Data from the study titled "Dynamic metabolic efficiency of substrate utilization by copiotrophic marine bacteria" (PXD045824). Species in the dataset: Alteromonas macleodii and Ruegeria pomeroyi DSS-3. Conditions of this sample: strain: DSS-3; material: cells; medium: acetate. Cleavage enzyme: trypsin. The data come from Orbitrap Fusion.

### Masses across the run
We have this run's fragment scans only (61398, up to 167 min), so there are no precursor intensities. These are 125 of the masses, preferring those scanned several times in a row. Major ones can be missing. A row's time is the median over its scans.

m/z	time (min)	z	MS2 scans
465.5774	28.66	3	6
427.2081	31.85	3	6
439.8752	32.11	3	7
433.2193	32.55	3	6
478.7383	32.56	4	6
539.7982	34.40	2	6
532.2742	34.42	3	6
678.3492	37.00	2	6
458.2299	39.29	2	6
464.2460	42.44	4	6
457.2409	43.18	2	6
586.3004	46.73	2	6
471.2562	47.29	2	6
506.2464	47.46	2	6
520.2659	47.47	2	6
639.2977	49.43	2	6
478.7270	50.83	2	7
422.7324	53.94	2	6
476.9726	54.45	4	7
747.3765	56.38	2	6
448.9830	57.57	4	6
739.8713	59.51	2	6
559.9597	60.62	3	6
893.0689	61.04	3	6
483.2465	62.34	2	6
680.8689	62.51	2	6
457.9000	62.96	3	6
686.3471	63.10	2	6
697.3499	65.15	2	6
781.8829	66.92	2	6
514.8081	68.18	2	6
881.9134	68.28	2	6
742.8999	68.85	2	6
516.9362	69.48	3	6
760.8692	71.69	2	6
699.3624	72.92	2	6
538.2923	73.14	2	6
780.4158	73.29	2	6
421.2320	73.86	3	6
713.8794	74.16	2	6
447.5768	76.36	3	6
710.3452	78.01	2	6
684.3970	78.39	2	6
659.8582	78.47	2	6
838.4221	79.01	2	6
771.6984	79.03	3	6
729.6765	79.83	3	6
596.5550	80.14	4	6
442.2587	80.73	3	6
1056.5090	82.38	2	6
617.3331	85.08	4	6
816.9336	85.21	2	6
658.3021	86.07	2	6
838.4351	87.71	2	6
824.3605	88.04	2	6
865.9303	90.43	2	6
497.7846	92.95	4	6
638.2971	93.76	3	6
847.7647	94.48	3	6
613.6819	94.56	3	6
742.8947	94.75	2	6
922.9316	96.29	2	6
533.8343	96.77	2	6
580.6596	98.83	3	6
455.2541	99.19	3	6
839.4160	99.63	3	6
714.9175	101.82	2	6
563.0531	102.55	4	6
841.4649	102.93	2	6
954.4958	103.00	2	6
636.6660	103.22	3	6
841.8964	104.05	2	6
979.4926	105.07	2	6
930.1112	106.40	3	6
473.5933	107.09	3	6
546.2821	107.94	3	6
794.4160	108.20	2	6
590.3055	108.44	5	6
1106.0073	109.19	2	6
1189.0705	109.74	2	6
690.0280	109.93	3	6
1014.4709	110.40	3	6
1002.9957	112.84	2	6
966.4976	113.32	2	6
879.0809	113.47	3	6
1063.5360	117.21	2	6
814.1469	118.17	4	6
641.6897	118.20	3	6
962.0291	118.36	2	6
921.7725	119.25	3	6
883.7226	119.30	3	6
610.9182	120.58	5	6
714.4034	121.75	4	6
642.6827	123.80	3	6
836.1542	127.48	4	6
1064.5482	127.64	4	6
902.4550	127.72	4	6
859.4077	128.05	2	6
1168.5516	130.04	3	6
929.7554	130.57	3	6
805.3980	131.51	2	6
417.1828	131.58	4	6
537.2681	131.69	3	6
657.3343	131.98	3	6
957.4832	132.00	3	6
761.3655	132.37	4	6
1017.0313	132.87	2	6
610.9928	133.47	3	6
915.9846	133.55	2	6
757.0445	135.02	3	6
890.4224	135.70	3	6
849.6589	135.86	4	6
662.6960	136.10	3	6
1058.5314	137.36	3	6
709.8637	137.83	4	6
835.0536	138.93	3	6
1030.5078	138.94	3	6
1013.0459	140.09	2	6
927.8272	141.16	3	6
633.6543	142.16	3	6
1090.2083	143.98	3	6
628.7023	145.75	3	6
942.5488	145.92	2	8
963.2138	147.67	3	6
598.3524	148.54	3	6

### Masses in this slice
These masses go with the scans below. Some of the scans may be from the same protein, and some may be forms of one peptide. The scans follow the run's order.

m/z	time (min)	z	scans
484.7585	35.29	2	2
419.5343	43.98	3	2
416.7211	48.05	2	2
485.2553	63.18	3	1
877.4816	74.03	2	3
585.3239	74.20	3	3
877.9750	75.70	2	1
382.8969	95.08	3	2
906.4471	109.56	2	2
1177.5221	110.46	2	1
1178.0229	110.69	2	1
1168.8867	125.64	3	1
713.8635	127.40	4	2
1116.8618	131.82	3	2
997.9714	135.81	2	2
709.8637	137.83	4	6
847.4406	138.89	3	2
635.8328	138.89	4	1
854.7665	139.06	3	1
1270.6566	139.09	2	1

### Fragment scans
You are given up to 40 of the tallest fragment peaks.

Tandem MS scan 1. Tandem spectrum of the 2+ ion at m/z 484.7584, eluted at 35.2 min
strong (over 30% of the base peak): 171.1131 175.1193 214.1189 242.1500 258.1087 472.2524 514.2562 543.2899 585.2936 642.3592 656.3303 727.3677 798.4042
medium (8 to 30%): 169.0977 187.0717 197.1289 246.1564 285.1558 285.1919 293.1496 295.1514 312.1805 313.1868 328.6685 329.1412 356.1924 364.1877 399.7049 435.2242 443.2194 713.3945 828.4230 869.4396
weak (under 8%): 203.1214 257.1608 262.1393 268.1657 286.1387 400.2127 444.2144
Marked peaks: 171.1131 b2; 175.1193 y1; 214.1189 internal AAA; 242.1500 b3; 285.1558 internal AAAA; 285.1919 a4; 293.1496 y5++; 295.1514 y2-NH3; 312.1805 y2; 313.1868 b4; 328.6685 y6++; 364.1877 y7++; 399.7049 y8++; 435.2242 y9++; 443.2194 y3; 514.2562 y4; 585.2936 y5; 656.3303 y6; 727.3677 y7; 798.4042 y8; 869.4396 y9
Possible peptides:
- VAAAAAAMHR 99%
From: Propionyl-CoA carboxylase alpha chain (pccA, Q5LUF3)
Apparently also in the isolation window: AADAVAPEAR/2 at m/z 485.75, with 246.1564 y2; 258.1087 b3; 472.2524 y4; 543.2899 y5; 642.3592 y6; 713.3945 y7; 828.4230 y8

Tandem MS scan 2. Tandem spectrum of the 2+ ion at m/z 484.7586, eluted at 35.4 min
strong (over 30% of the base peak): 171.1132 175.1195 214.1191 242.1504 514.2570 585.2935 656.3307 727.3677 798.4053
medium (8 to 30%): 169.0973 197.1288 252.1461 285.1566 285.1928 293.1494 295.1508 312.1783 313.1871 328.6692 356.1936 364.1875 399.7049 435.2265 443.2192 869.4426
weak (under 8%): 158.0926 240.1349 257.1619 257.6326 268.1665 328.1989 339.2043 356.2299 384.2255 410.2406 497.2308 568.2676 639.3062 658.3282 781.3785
Same precursor as scan 1 and at about the same time. Shared peaks include scan 1's y6, y6++, y7, y7++, y8, y8++, y9 and y9++.
Marked peaks: 158.0926 y1-NH3; 171.1132 b2; 175.1195 y1; 214.1191 internal AAA; 242.1504 b3; 285.1566 internal AAAA; 285.1928 a4; 293.1494 y5++; 295.1508 y2-NH3; 312.1783 y2; 313.1871 b4; 328.6692 y6++; 356.2299 a5; 364.1875 y7++; 384.2255 b5; 399.7049 y8++; 435.2265 y9++; 443.2192 y3; 497.2308 y4-NH3; 514.2570 y4; 568.2676 y5-NH3; 585.2935 y5; 639.3062 y6-NH3; 656.3307 y6; 727.3677 y7; 781.3785 y8-NH3; 798.4053 y8; 869.4426 y9
Possible peptides:
- VAAAAAAMHR 99%
From: Propionyl-CoA carboxylase alpha chain (pccA, Q5LUF3)

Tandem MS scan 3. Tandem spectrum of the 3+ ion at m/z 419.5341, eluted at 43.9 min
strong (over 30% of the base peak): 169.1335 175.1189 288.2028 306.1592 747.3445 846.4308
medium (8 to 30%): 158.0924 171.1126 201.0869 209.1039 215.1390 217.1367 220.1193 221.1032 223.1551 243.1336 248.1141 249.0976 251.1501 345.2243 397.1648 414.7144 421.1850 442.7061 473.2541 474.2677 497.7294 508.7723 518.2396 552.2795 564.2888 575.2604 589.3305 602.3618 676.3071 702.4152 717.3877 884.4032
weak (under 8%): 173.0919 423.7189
Marked peaks: 158.0924 y1-NH3; 175.1189 y1; 217.1367 a2; 306.1592 y2; 397.1648 internal MQH; 421.1850 y3; 442.7061 y8++; 497.7294 y9-H2O++; 518.2396 y4; 575.2604 y5; 676.3071 y6; 747.3445 y7; 884.4032 y8
Possible peptides:
- LMQHATGPDMR 99%
From: Palmitoyl-protein thioesterase ABHD10, mitochondrial (SPO1285, Q5LTX5)

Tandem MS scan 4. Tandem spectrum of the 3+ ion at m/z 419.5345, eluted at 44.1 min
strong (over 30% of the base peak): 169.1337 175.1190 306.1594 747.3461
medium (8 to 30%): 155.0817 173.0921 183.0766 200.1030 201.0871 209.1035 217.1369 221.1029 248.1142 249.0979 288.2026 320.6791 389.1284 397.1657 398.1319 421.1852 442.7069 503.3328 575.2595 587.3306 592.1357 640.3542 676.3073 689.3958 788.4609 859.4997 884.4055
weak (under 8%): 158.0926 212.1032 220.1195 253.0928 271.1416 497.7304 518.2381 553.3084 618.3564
The same precursor as scan 3 and at about the same time. The peaks in common include scan 3's y2, y3, y4, y5, y6, y7, y8 and y8++.
Marked peaks: 155.0817 internal GP; 158.0926 y1-NH3; 173.0921 internal AT; 175.1190 y1; 209.1035 internal HA; 217.1369 a2; 306.1594 y2; 397.1657 internal MQH; 421.1852 y3; 442.7069 y8++; 497.7304 y9-H2O++; 518.2381 y4; 575.2595 y5; 676.3073 y6; 747.3461 y7; 884.4055 y8
Possible peptides:
- LMQHATGPDMR 99%
From: Palmitoyl-protein thioesterase ABHD10, mitochondrial (SPO1285, Q5LTX5)

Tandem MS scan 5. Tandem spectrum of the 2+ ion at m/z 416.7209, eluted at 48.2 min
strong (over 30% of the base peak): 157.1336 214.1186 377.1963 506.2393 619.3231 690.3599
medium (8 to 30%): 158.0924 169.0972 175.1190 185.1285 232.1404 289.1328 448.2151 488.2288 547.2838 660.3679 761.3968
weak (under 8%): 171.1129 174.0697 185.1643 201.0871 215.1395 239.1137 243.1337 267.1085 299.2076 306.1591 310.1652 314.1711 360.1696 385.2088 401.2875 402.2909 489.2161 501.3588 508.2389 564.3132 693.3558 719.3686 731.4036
Marked peaks: 157.1336 internal AI-CO; 158.0924 y1-NH3; 175.1190 y1; 185.1285 internal AI; 201.0871 internal EA; 214.1186 b3; 215.1395 internal IE-CO; 243.1337 internal IE; 289.1328 y2-NH3; 306.1591 y2; 310.1652 y5++; 314.1711 internal AIE; 360.1696 y3-NH3; 377.1963 y3; 385.2088 internal AAIE; 488.2288 y4-H2O; 489.2161 y4-NH3; 506.2393 y4; 619.3231 y5; 690.3599 y6; 761.3968 y7
Possible peptides:
- AAAIEAMR 99%
From: Propionyl-CoA carboxylase alpha chain (pccA, Q5LUF3)

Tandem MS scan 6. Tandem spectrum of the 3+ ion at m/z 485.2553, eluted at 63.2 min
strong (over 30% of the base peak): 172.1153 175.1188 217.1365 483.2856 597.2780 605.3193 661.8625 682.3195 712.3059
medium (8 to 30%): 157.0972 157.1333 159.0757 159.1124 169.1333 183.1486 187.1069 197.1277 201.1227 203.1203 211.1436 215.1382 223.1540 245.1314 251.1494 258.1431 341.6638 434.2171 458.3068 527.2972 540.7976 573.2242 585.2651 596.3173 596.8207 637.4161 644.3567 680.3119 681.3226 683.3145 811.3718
Marked peaks: 175.1188 y1; 217.1365 a2; 223.1540 internal HL-CO; 245.1314 b2; 251.1494 internal HL; 483.2856 y8++; 540.7976 y9++; 596.3173 y10-H2O++; 596.8207 y10-H2O++ M+1; 605.3193 y10++; 637.4161 y5; 661.8625 y11++
Possible peptides:
- MIEDGRDHLVLR 99%
From: Palmitoyl-protein thioesterase ABHD10, mitochondrial (SPO1285, Q5LTX5)
Apparently also in the isolation window: GVVDYMQR/2 at m/z 484.24, with 157.0972 b2; 434.2171 y3; 597.2780 y4; 712.3059 y5; 811.3718 y6

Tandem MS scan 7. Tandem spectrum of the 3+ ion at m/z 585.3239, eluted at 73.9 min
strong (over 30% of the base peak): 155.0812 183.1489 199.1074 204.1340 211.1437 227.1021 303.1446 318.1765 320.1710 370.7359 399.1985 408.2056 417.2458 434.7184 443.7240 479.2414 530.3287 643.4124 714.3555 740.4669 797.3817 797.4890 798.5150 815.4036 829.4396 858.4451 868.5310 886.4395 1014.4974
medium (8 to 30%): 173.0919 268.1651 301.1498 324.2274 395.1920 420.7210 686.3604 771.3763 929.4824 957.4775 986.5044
Marked peaks: 155.0812 internal GP; 173.0919 internal TA; 183.1489 internal PL-CO; 204.1340 y2; 211.1437 internal PL; 268.1651 internal GPL; 301.1498 y3-NH3; 303.1446 b2-NH3; 318.1765 y3; 320.1710 b2; 324.2274 internal PLL; 370.7359 y7++; 395.1920 internal PPAE; 399.1985 b7-H2O++; 408.2056 b7++; 417.2458 y4; 434.7184 b8-H2O++; 443.7240 b8++; 479.2414 b9++; 530.3287 y5; 643.4124 y6; 686.3604 a6; 714.3555 b6; 740.4669 y7; 797.4890 y8; 815.4036 b7; 858.4451 a8; 868.5310 y9; 886.4395 b8; 929.4824 a9; 957.4775 b9; 986.5044 a10; 1014.4974 b10
Possible peptides:
- YRPPAETAAGPLLVNGK 99%
From: Propionyl-CoA carboxylase alpha chain (pccA, Q5LUF3)

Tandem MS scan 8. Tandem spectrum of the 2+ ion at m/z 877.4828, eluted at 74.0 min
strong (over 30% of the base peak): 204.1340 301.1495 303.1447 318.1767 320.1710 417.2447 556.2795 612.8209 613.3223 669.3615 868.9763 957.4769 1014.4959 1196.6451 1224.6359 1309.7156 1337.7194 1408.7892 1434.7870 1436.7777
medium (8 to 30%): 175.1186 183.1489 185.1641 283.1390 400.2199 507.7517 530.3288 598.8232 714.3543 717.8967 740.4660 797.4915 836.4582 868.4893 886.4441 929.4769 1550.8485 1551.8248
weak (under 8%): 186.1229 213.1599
The same neutral mass as scan 7, in a different charge state and at about the same time. Recurring here: scan 7's b9, b10, y2, y3, y4, y5, y7 and y8.
Marked peaks: 185.1641 internal LV-CO; 186.1229 y2-H2O; 204.1340 y2; 213.1599 internal LV; 301.1495 y3-NH3; 303.1447 b2-NH3; 318.1767 y3; 320.1710 b2; 400.2199 y4-NH3; 417.2447 y4; 507.7517 b10++; 530.3288 y5; 556.2795 b11++; 612.8209 b12++; 613.3223 b12++ M+1; 669.3615 b13++; 714.3543 b6; 717.8967 y15++; 740.4660 y7; 797.4915 y8; 868.9763 parent-NH3++; 886.4441 b8; 929.4769 a9; 957.4769 b9; 1014.4959 b10; 1196.6451 a12; 1224.6359 b12; 1309.7156 a13; 1337.7194 b13; 1408.7892 a14; 1434.7870 y15; 1436.7777 b14
Possible peptides:
- YRPPAETAAGPLLVNGK 99%
From: Propionyl-CoA carboxylase alpha chain (pccA, Q5LUF3)

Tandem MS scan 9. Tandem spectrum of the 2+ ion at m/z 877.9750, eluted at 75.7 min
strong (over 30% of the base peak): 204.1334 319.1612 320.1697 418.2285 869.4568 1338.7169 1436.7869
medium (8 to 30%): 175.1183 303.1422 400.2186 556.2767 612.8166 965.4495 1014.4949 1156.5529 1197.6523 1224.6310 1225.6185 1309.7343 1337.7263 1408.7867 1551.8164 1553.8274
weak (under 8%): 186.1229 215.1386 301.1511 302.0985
Relative to scan 8, the neutral mass is about 0.98 Da heavier. Shared peaks include scan 8's b2, b10, b11++, b12, b12++, b13, b14 and y2. Moved by the same mass: scan 8's y3 to 319.1612, y4 to 418.2285.
Marked peaks: 186.1229 y2-H2O; 204.1334 y2; 301.1511 y3-H2O; 303.1422 b2-NH3; 319.1612 y3; 320.1697 b2; 400.2186 y4-H2O; 418.2285 y4; 556.2767 b11++; 612.8166 b12++; 869.4568 parent-NH3++; 1014.4949 b10; 1224.6310 b12; 1337.7263 b13; 1338.7169 y14; 1408.7867 a14; 1436.7869 b14; 1551.8164 b15
Possible peptides:
- YRPPAETAAGPLLVN[+0.9840]GK 99%
From: Propionyl-CoA carboxylase alpha chain (pccA, Q5LUF3)

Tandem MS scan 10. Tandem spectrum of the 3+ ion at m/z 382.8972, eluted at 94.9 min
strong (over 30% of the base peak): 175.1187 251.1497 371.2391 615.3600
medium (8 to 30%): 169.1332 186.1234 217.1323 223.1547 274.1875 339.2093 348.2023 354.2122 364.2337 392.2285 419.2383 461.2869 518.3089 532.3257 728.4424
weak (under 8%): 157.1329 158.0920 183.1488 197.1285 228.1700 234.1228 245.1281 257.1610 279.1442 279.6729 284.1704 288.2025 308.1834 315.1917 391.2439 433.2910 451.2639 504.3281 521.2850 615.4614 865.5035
Marked peaks: 158.0920 y1-NH3; 169.1332 internal PV-CO; 175.1187 y1; 186.1234 y3++; 197.1285 internal PV; 217.1323 internal PF-CO; 223.1547 internal LH-CO; 245.1281 internal PF; 251.1497 internal LH; 257.1610 y2-NH3; 274.1875 y2; 308.1834 y5++; 315.1917 b6++; 348.2023 internal PLH; 354.2122 y3-NH3; 364.2337 internal LHL; 371.2391 y3; 391.2439 a4; 419.2383 b4; 461.2869 internal PLHL; 504.3281 a5; 518.3089 y4; 532.3257 b5; 615.3600 y5; 728.4424 y6; 865.5035 y7
Possible peptides:
- APLHLPFPVR 99%
From: Palmitoyl-protein thioesterase ABHD10, mitochondrial (SPO1285, Q5LTX5)

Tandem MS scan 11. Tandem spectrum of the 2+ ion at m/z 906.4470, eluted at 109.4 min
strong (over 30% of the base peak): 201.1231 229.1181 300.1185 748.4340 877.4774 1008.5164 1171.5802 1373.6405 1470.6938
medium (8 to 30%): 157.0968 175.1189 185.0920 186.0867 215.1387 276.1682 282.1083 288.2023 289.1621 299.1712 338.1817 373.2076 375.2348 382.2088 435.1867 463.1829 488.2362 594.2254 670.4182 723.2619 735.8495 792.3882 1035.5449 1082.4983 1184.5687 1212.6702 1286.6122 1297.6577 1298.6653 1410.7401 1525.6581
Marked peaks: 157.0968 internal PS-CO; 175.1189 y1; 185.0920 internal PS; 201.1231 a2; 229.1181 b2; 276.1682 y2; 282.1083 internal PSD-H2O; 300.1185 internal PSD; 375.2348 y3; 463.1829 internal PSDY; 594.2254 internal PSDYM; 723.2619 internal PSDYME; 735.8495 y12++; 748.4340 y6; 792.3882 y13++; 877.4774 y7; 1008.5164 y8; 1171.5802 y9; 1286.6122 y10; 1373.6405 y11; 1470.6938 y12
Possible peptides:
- VELPSDYMEPYIVTR 99%
From: Palmitoyl-protein thioesterase ABHD10, mitochondrial (SPO1285, Q5LTX5)

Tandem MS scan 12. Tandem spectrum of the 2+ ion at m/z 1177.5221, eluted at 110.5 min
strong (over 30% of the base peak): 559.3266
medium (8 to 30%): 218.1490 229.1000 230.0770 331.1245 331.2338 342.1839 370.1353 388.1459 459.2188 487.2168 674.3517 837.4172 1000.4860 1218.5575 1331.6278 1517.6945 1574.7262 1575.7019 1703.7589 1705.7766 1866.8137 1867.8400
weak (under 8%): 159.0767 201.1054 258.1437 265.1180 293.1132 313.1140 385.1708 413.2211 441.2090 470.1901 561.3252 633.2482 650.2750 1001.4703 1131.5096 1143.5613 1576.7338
Marked peaks: 159.0767 internal TG; 201.1054 internal PM-CO; 218.1490 y2; 229.1000 internal PM; 230.0770 b2; 258.1437 internal TGV; 265.1180 internal YE-CO; 293.1132 internal YE; 313.1140 b3-H2O; 331.1245 b3; 331.2338 y3; 342.1839 internal PMI; 370.1353 b4-H2O; 388.1459 b4; 413.2211 internal PMIA; 459.2188 a5; 470.1901 b5-NH3; 487.2168 b5; 559.3266 y5; 633.2482 b6-NH3; 650.2750 b6; 674.3517 y6; 837.4172 y7; 1000.4860 y8; 1131.5096 y9; 1218.5575 y10; 1331.6278 y11; 1517.6945 y13; 1574.7262 y14; 1703.7589 y15; 1866.8137 y16
Possible peptides:
- NDTGVYEGGEISMYYDPMIAK via the M+1 peak 99%
From: Propionyl-CoA carboxylase alpha chain (pccA, Q5LUF3)

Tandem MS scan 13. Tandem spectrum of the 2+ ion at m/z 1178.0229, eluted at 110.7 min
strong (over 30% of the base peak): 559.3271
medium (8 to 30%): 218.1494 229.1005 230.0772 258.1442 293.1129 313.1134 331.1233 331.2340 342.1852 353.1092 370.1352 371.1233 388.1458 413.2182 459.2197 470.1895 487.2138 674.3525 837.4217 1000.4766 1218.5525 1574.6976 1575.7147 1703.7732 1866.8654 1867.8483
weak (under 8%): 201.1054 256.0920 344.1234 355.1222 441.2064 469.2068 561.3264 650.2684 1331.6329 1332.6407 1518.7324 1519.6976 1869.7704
Marked peaks: 201.1054 internal PM-CO; 218.1494 y2; 229.1005 internal PM; 230.0772 b2; 258.1442 internal TGV; 293.1129 internal YE; 313.1134 b3-H2O; 331.1233 b3; 331.2340 y3; 342.1852 internal PMI; 370.1352 b4-H2O; 371.1233 b4-NH3; 388.1458 b4; 413.2182 internal PMIA; 459.2197 a5; 469.2068 b5-H2O; 470.1895 b5-NH3; 487.2138 b5; 559.3271 y5; 674.3525 y6; 837.4217 y7; 1000.4766 y8; 1218.5525 y10; 1331.6329 y11; 1332.6407 y11 M+1; 1703.7732 y15
Possible peptides:
- NDTGVYEGGEISMYYDPMIAK via the M+2 peak 99%
From: Propionyl-CoA carboxylase alpha chain (pccA, Q5LUF3)

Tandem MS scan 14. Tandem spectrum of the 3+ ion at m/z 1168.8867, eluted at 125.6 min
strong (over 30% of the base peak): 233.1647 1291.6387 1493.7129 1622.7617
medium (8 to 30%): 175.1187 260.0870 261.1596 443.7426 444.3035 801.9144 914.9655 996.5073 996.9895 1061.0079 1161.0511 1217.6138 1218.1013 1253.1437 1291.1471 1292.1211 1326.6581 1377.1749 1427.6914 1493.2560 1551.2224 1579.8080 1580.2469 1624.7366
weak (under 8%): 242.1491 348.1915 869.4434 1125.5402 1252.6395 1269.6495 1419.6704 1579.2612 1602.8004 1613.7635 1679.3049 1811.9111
Marked peaks: 175.1187 y1; 233.1647 a2; 260.0870 internal SGD; 261.1596 b2; 348.1915 b3; 443.7426 y7++; 444.3035 y3; 801.9144 y14++; 869.4434 y7-NH3; 914.9655 y16++; 996.5073 y17++; 1061.0079 y18++; 1125.5402 y19++; 1161.0511 y20++; 1217.6138 y21++; 1291.1471 y22++; 1291.6387 y22++ M+1; 1326.6581 y23++; 1377.1749 y24++; 1427.6914 y25++; 1579.2612 y28++; 1602.8004 y14; 1613.7635 y29-H2O++; 1622.7617 y29++; 1679.3049 y30++; 1811.9111 y16-NH3
Possible peptides:
- FISGDMTTAFIAEEYPEGFEGVNLPETDLRR 99%
From: Propionyl-CoA carboxylase alpha chain (pccA, Q5LUF3)

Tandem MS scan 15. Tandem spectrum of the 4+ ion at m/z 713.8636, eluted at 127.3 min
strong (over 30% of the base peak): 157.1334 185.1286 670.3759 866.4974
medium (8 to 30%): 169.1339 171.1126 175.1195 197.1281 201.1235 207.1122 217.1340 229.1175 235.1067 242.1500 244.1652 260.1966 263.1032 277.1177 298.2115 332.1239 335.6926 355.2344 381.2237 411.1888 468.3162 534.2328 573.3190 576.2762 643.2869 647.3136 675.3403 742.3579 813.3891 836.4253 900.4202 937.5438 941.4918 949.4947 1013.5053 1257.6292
Marked peaks: 157.1334 a2; 185.1286 b2; 244.1652 y2; 298.2115 b3; 381.2237 y3; 643.2869 y5; 742.3579 y6; 813.3891 y7; 836.4253 y8-CH4SO; 900.4202 y8; 1013.5053 y9; 1257.6292 y11
Possible peptides:
- IALDSFEVEGIGHNLPFLSAVM[+15.9949]DHPK 90%
From: Propionyl-CoA carboxylase alpha chain (pccA, Q5LUF3)

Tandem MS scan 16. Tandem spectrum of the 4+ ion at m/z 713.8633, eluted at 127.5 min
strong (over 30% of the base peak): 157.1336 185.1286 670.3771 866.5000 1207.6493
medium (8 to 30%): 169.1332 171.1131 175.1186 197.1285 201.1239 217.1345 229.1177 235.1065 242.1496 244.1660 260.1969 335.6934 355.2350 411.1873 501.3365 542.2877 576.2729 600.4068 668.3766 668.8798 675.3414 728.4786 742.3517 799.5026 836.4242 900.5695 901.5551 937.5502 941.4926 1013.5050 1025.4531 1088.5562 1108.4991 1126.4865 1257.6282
The same precursor as scan 15 and at about the same time. Recurring here: scan 15's b2, y2, y6, y9 and y11.
Marked peaks: 157.1336 a2; 185.1286 b2; 244.1660 y2; 742.3517 y6; 836.4242 y8-CH4SO; 1013.5050 y9; 1257.6282 y11
Possible peptides:
- IALDSFEVEGIGHNLPFLSAVM[+15.9949]DHPK 60%
From: Propionyl-CoA carboxylase alpha chain (pccA, Q5LUF3), if the peptide is right
Apparently also in the isolation window: VAALLSGDVDFIAPVPPTDLK/3 at m/z 713.40, with 171.1131 b2; 242.1496 b3; 260.1969 y2; 355.2350 b4; 670.3771 y6; 866.5000 y8; 941.4926 b10; 1088.5562 b11

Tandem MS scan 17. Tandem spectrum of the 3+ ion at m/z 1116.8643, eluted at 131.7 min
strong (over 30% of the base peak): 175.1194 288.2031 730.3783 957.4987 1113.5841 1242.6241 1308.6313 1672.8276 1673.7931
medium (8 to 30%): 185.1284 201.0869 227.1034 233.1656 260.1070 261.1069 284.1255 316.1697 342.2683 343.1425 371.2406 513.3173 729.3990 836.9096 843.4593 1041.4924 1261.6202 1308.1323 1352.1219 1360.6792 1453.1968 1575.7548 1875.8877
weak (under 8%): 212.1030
Marked peaks: 175.1194 y1; 185.1284 internal IA; 201.0869 internal AE; 227.1034 internal PE; 233.1656 a2; 284.1255 internal PEG; 288.2031 y2; 730.3783 y6; 836.9096 y15++; 843.4593 y7; 957.4987 y8; 1113.5841 y10; 1242.6241 y11; 1575.7548 y14; 1672.8276 y15
Possible peptides:
- FISGDMTTAFIAEEYPEGFEGVNLPETDLR 90%
From: Propionyl-CoA carboxylase alpha chain (pccA, Q5LUF3)

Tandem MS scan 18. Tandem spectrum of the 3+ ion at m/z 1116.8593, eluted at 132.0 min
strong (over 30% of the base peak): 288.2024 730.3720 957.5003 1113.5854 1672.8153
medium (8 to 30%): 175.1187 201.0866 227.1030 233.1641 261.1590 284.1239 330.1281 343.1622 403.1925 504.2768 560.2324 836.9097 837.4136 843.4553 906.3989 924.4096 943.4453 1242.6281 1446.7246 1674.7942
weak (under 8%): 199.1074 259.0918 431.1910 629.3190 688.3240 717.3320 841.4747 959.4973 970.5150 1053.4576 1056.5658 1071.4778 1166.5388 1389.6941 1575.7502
The same precursor as scan 17 and at about the same time. Recurring here: scan 17's y6, y7, y8, y10, y11, y14, y15 and y15++.
Marked peaks: 175.1187 y1; 199.1074 internal PE-CO; 201.0866 internal AE; 227.1030 internal PE; 233.1641 a2; 259.0918 internal EE; 261.1590 b2; 284.1239 internal PEG; 288.2024 y2; 330.1281 internal AEE; 431.1910 internal PEGF; 504.2768 y4; 560.2324 internal PEGFE; 730.3720 y6; 836.9097 y15++; 837.4136 y15++ M+1; 843.4553 y7; 906.3989 b9-H2O; 924.4096 b9; 957.5003 y8; 1056.5658 y9; 1071.4778 b10; 1113.5854 y10; 1242.6281 y11; 1389.6941 y12; 1446.7246 y13; 1575.7502 y14; 1672.8153 y15
Possible peptides:
- FISGDMTTAFIAEEYPEGFEGVNLPETDLR 99%
From: Propionyl-CoA carboxylase alpha chain (pccA, Q5LUF3)

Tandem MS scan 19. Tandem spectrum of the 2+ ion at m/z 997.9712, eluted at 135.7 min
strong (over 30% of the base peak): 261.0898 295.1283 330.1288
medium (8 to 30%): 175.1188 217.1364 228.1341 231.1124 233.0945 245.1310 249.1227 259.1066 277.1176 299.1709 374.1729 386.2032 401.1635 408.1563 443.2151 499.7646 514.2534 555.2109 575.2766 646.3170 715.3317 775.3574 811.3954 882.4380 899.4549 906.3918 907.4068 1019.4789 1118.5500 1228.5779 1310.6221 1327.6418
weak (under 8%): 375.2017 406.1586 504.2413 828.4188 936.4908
Marked peaks: 217.1364 internal IM-CO; 228.1341 b2; 233.0945 internal ME-CO; 245.1310 internal IM; 261.0898 internal ME; 277.1176 y2-H2O; 295.1283 y2; 299.1709 b3; 330.1288 internal VDD; 374.1729 internal IME; 386.2032 b4; 401.1635 internal AVDD; 406.1586 y3-H2O; 408.1563 internal MEF; 443.2151 internal DDVI; 555.2109 y4; 715.3317 b8; 811.3954 b9-NH3; 828.4188 b9; 882.4380 b10-NH3; 899.4549 b10; 1228.5779 b13; 1310.6221 b14-NH3; 1327.6418 b14
Possible peptides:
- INASAGNSLAVDDVIMEFE 99%
From: Propionyl-CoA carboxylase alpha chain (pccA, Q5LUF3)

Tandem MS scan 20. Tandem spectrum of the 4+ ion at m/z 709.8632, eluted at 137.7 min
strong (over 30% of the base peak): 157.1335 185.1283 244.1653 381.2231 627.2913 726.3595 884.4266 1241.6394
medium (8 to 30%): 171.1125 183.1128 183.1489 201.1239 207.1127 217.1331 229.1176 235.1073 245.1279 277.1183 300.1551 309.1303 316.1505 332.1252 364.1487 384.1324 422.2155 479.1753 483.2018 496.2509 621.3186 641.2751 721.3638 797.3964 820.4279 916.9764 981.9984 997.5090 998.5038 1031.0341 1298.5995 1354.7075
Relative to scan 15, the neutral mass is about 16.00 Da lighter. Recurring here: that scan's b2, y2 and y3. Moved by the same mass: that scan's y5 to 627.2913, y6 to 726.3595, y7 to 797.3964, y8 to 884.4266, y9 to 997.5090.
Marked peaks: 157.1335 a2; 171.1125 internal GI; 183.1128 internal LS-H2O; 185.1283 b2; 201.1239 internal LS; 207.1127 internal SF-CO; 217.1331 internal PF-CO; 229.1176 internal LD; 235.1073 internal SF; 244.1653 y2; 245.1279 internal PF; 277.1183 internal FE; 300.1551 internal ALD; 309.1303 internal GHN; 316.1505 internal LDS; 364.1487 internal SFE; 381.2231 y3; 384.1324 internal MDH; 422.2155 internal IGHN; 479.1753 internal DSFE; 483.2018 internal VMDH; 496.2509 y4; 621.3186 y11++; 627.2913 y5; 726.3595 y6; 797.3964 y7; 884.4266 y8; 916.9764 y17++; 997.5090 y9; 998.5038 y9 M+1; 1031.0341 y19++; 1241.6394 y11; 1354.7075 y12
Possible peptides:
- IALDSFEVEGIGHNLPFLSAVMDHPK 99%
From: Propionyl-CoA carboxylase alpha chain (pccA, Q5LUF3)

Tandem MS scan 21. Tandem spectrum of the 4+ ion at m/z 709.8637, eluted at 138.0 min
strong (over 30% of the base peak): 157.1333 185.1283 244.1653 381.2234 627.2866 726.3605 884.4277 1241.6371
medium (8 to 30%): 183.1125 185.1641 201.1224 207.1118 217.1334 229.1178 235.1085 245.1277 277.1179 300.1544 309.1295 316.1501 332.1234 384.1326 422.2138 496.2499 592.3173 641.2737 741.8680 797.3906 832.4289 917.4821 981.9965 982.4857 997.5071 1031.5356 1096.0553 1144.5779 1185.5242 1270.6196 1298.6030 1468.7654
Same precursor as scan 20 and at about the same time. The peaks in common include scan 20's y3, y4, y5, y6, y7, y8, y9 and y11.
Marked peaks: 157.1333 a2; 183.1125 internal LS-H2O; 185.1283 b2; 201.1224 internal LS; 207.1118 internal SF-CO; 217.1334 internal PF-CO; 229.1178 internal LD; 235.1085 internal SF; 244.1653 y2; 245.1277 internal PF; 277.1179 internal FE; 300.1544 internal ALD; 309.1295 internal GHN; 316.1501 internal LDS; 381.2234 y3; 384.1326 internal MDH; 422.2138 internal IGHN; 496.2499 y4; 627.2866 y5; 726.3605 y6; 741.8680 b14++; 797.3906 y7; 884.4277 y8; 997.5071 y9; 1144.5779 y10; 1241.6371 y11; 1468.7654 y13
Possible peptides:
- IALDSFEVEGIGHNLPFLSAVMDHPK 99%
From: Propionyl-CoA carboxylase alpha chain (pccA, Q5LUF3)

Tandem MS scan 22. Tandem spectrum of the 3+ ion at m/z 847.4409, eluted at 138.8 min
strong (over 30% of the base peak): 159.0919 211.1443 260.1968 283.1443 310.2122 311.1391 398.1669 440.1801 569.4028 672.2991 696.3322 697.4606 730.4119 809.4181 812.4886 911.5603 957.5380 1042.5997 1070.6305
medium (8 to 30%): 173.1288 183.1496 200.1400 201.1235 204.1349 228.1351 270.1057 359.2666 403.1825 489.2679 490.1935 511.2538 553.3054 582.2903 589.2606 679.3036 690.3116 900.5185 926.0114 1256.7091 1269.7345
Marked peaks: 159.0919 immonium W; 173.1288 a2; 183.1496 internal PL-CO; 200.1400 internal NL-CO; 201.1235 b2; 211.1443 internal PL; 228.1351 internal NL; 260.1968 y2; 310.2122 internal PLV; 359.2666 y3; 398.1669 internal PGDQ; 403.1825 b4; 490.1935 internal TSDW; 511.2538 internal PGDQL; 569.4028 y5; 582.2903 internal PGDQLA; 589.2606 b5; 672.2991 b6-H2O; 690.3116 b6; 697.4606 y7; 812.4886 y8; 911.5603 y9; 926.0114 y18++; 1042.5997 y10; 1269.7345 y12
Possible peptides:
- VTSDWTPGDQLANLMVDGAPLVLK 99%
From: Propionyl-CoA carboxylase alpha chain (pccA, Q5LUF3)

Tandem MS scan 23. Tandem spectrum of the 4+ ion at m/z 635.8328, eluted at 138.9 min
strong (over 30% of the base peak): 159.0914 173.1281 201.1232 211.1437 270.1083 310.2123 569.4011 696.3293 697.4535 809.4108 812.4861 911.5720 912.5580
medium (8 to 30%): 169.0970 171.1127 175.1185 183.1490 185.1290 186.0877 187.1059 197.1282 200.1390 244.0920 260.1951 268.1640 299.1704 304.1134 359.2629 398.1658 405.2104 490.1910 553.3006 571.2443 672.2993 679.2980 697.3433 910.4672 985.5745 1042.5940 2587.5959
Same neutral mass as scan 22, in a different charge state and at about the same time. The peaks in common include scan 22's b2, y2, y3, y5, y7, y8 and y10.
Marked peaks: 159.0914 immonium W; 169.0970 internal AP; 173.1281 a2; 183.1490 internal PL-CO; 185.1290 internal LA; 186.0877 internal AN; 201.1232 b2; 211.1437 internal PL; 244.0920 internal DQ; 260.1951 y2; 270.1083 internal PGD; 299.1704 internal LAN; 304.1134 internal TSD; 310.2123 internal PLV; 359.2629 y3; 398.1658 internal PGDQ; 490.1910 internal TSDW; 569.4011 y5; 571.2443 b5-H2O; 672.2993 b6-H2O; 697.4535 y7; 812.4861 y8; 1042.5940 y10
Possible peptides:
- VTSDWTPGDQLANLMVDGAPLVLK 90%
From: Propionyl-CoA carboxylase alpha chain (pccA, Q5LUF3)

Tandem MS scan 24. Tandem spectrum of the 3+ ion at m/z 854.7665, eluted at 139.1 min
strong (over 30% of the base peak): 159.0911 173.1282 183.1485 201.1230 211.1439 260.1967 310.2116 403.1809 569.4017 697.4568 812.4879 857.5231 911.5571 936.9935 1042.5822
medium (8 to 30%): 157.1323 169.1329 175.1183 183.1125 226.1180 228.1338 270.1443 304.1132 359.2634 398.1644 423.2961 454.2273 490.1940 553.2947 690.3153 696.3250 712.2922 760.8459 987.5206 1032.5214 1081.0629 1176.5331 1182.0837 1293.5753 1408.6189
Compared with scan 23, the neutral mass is about 21.98 Da heavier. Recurring here: that scan's b2, y2, y3, y5, y7, y8 and y10.
Marked peaks: 159.0911 immonium W; 173.1282 a2; 183.1125 b2-H2O; 183.1485 internal PL-CO; 201.1230 b2; 211.1439 internal PL; 226.1180 internal GAP; 228.1338 internal NL; 260.1967 y2; 270.1443 b3-H2O; 304.1132 internal TSD; 310.2116 internal PLV; 359.2634 y3; 403.1809 b4; 423.2961 internal PLVL; 490.1940 internal TSDW; 569.4017 y5; 690.3153 b6; 697.4568 y7; 812.4879 y8; 911.5571 y9; 936.9935 y18++; 987.5206 y19++; 1042.5822 y10; 1293.5753 b12
Possible peptides:
- VTSDWTPGDQLANLMVDGAPLVLK plus a sodium ion in place of a proton (+21.982 Da), site not determined 90%
From: Propionyl-CoA carboxylase alpha chain (pccA, Q5LUF3)

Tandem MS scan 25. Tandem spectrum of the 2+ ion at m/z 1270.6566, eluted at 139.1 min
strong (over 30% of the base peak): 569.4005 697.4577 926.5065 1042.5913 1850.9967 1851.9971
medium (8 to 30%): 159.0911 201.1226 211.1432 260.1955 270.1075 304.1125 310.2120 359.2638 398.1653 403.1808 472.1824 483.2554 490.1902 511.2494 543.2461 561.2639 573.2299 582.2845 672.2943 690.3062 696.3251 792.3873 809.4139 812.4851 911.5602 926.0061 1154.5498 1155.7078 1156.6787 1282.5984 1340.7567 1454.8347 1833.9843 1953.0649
Same neutral mass as scan 22, at another charge and at about the same time. Recurring here: that scan's y2, y3, y5, y7, y8, y9, y10 and y18++.
Marked peaks: 159.0911 immonium W; 201.1226 b2; 211.1432 internal PL; 260.1955 y2; 270.1075 internal PGD; 304.1125 internal TSD; 310.2120 internal PLV; 359.2638 y3; 398.1653 internal PGDQ; 403.1808 b4; 490.1902 internal TSDW; 511.2494 internal PGDQL; 569.4005 y5; 582.2845 internal PGDQLA; 672.2943 b6-H2O; 690.3062 b6; 697.4577 y7; 812.4851 y8; 911.5602 y9; 926.0061 y18++; 926.5065 y18++ M+1; 1042.5913 y10; 1340.7567 y13; 1833.9843 y18-NH3; 1850.9967 y18; 1851.9971 y18 M+1
Possible peptides:
- VTSDWTPGDQLANLMVDGAPLVLK 90%
From: Propionyl-CoA carboxylase alpha chain (pccA, Q5LUF3)

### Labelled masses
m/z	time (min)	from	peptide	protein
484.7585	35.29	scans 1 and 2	VAAAAAAMHR	pccA
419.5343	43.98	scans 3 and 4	LMQHATGPDMR	Palmitoyl-protein thioesterase ABHD10, mitochondrial (Q5LTX5)
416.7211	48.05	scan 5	AAAIEAMR	pccA
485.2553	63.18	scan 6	MIEDGRDHLVLR	Palmitoyl-protein thioesterase ABHD10, mitochondrial (Q5LTX5)
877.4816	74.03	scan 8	YRPPAETAAGPLLVNGK	pccA
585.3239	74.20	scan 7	YRPPAETAAGPLLVNGK	pccA
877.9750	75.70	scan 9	YRPPAETAAGPLLVN[+0.9840]GK	pccA
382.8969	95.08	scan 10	APLHLPFPVR	Palmitoyl-protein thioesterase ABHD10, mitochondrial (Q5LTX5)
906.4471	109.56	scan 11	VELPSDYMEPYIVTR	Palmitoyl-protein thioesterase ABHD10, mitochondrial (Q5LTX5)
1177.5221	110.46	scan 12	NDTGVYEGGEISMYYDPMIAK via the M+1 peak	pccA
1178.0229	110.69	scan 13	NDTGVYEGGEISMYYDPMIAK via the M+2 peak	pccA
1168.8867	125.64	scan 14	FISGDMTTAFIAEEYPEGFEGVNLPETDLRR	pccA
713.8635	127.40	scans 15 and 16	IALDSFEVEGIGHNLPFLSAVM[+15.9949]DHPK	pccA
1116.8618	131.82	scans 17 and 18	FISGDMTTAFIAEEYPEGFEGVNLPETDLR	pccA
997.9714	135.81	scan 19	INASAGNSLAVDDVIMEFE	pccA
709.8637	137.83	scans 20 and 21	IALDSFEVEGIGHNLPFLSAVMDHPK	pccA
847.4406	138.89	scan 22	VTSDWTPGDQLANLMVDGAPLVLK	pccA
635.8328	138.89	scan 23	VTSDWTPGDQLANLMVDGAPLVLK	pccA
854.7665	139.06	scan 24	VTSDWTPGDQLANLMVDGAPLVLK and a sodium ion in place of a proton (+21.982 Da), position not fixed by the fragments	pccA
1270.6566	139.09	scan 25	VTSDWTPGDQLANLMVDGAPLVLK	pccA

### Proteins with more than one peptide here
- Scans 1, 2, 5, 7, 8, 9, 12, 13, 14, 15, 17, 18, 19, 20, 21, 22, 23, 24 and 25: 9 peptides of Propionyl-CoA carboxylase alpha chain (pccA, Q5LUF3). These scans cover residues 358-374, 388-408, 417-491, 547-570 and 663-681 of its 681 residues. Scan 16 may belong here too.
- Scans 3, 4, 6, 10 and 11: 4 peptides of Palmitoyl-protein thioesterase ABHD10, mitochondrial (SPO1285, Q5LTX5). These scans cover residues 151-165, 167-188 and 206-216 of its 247 residues.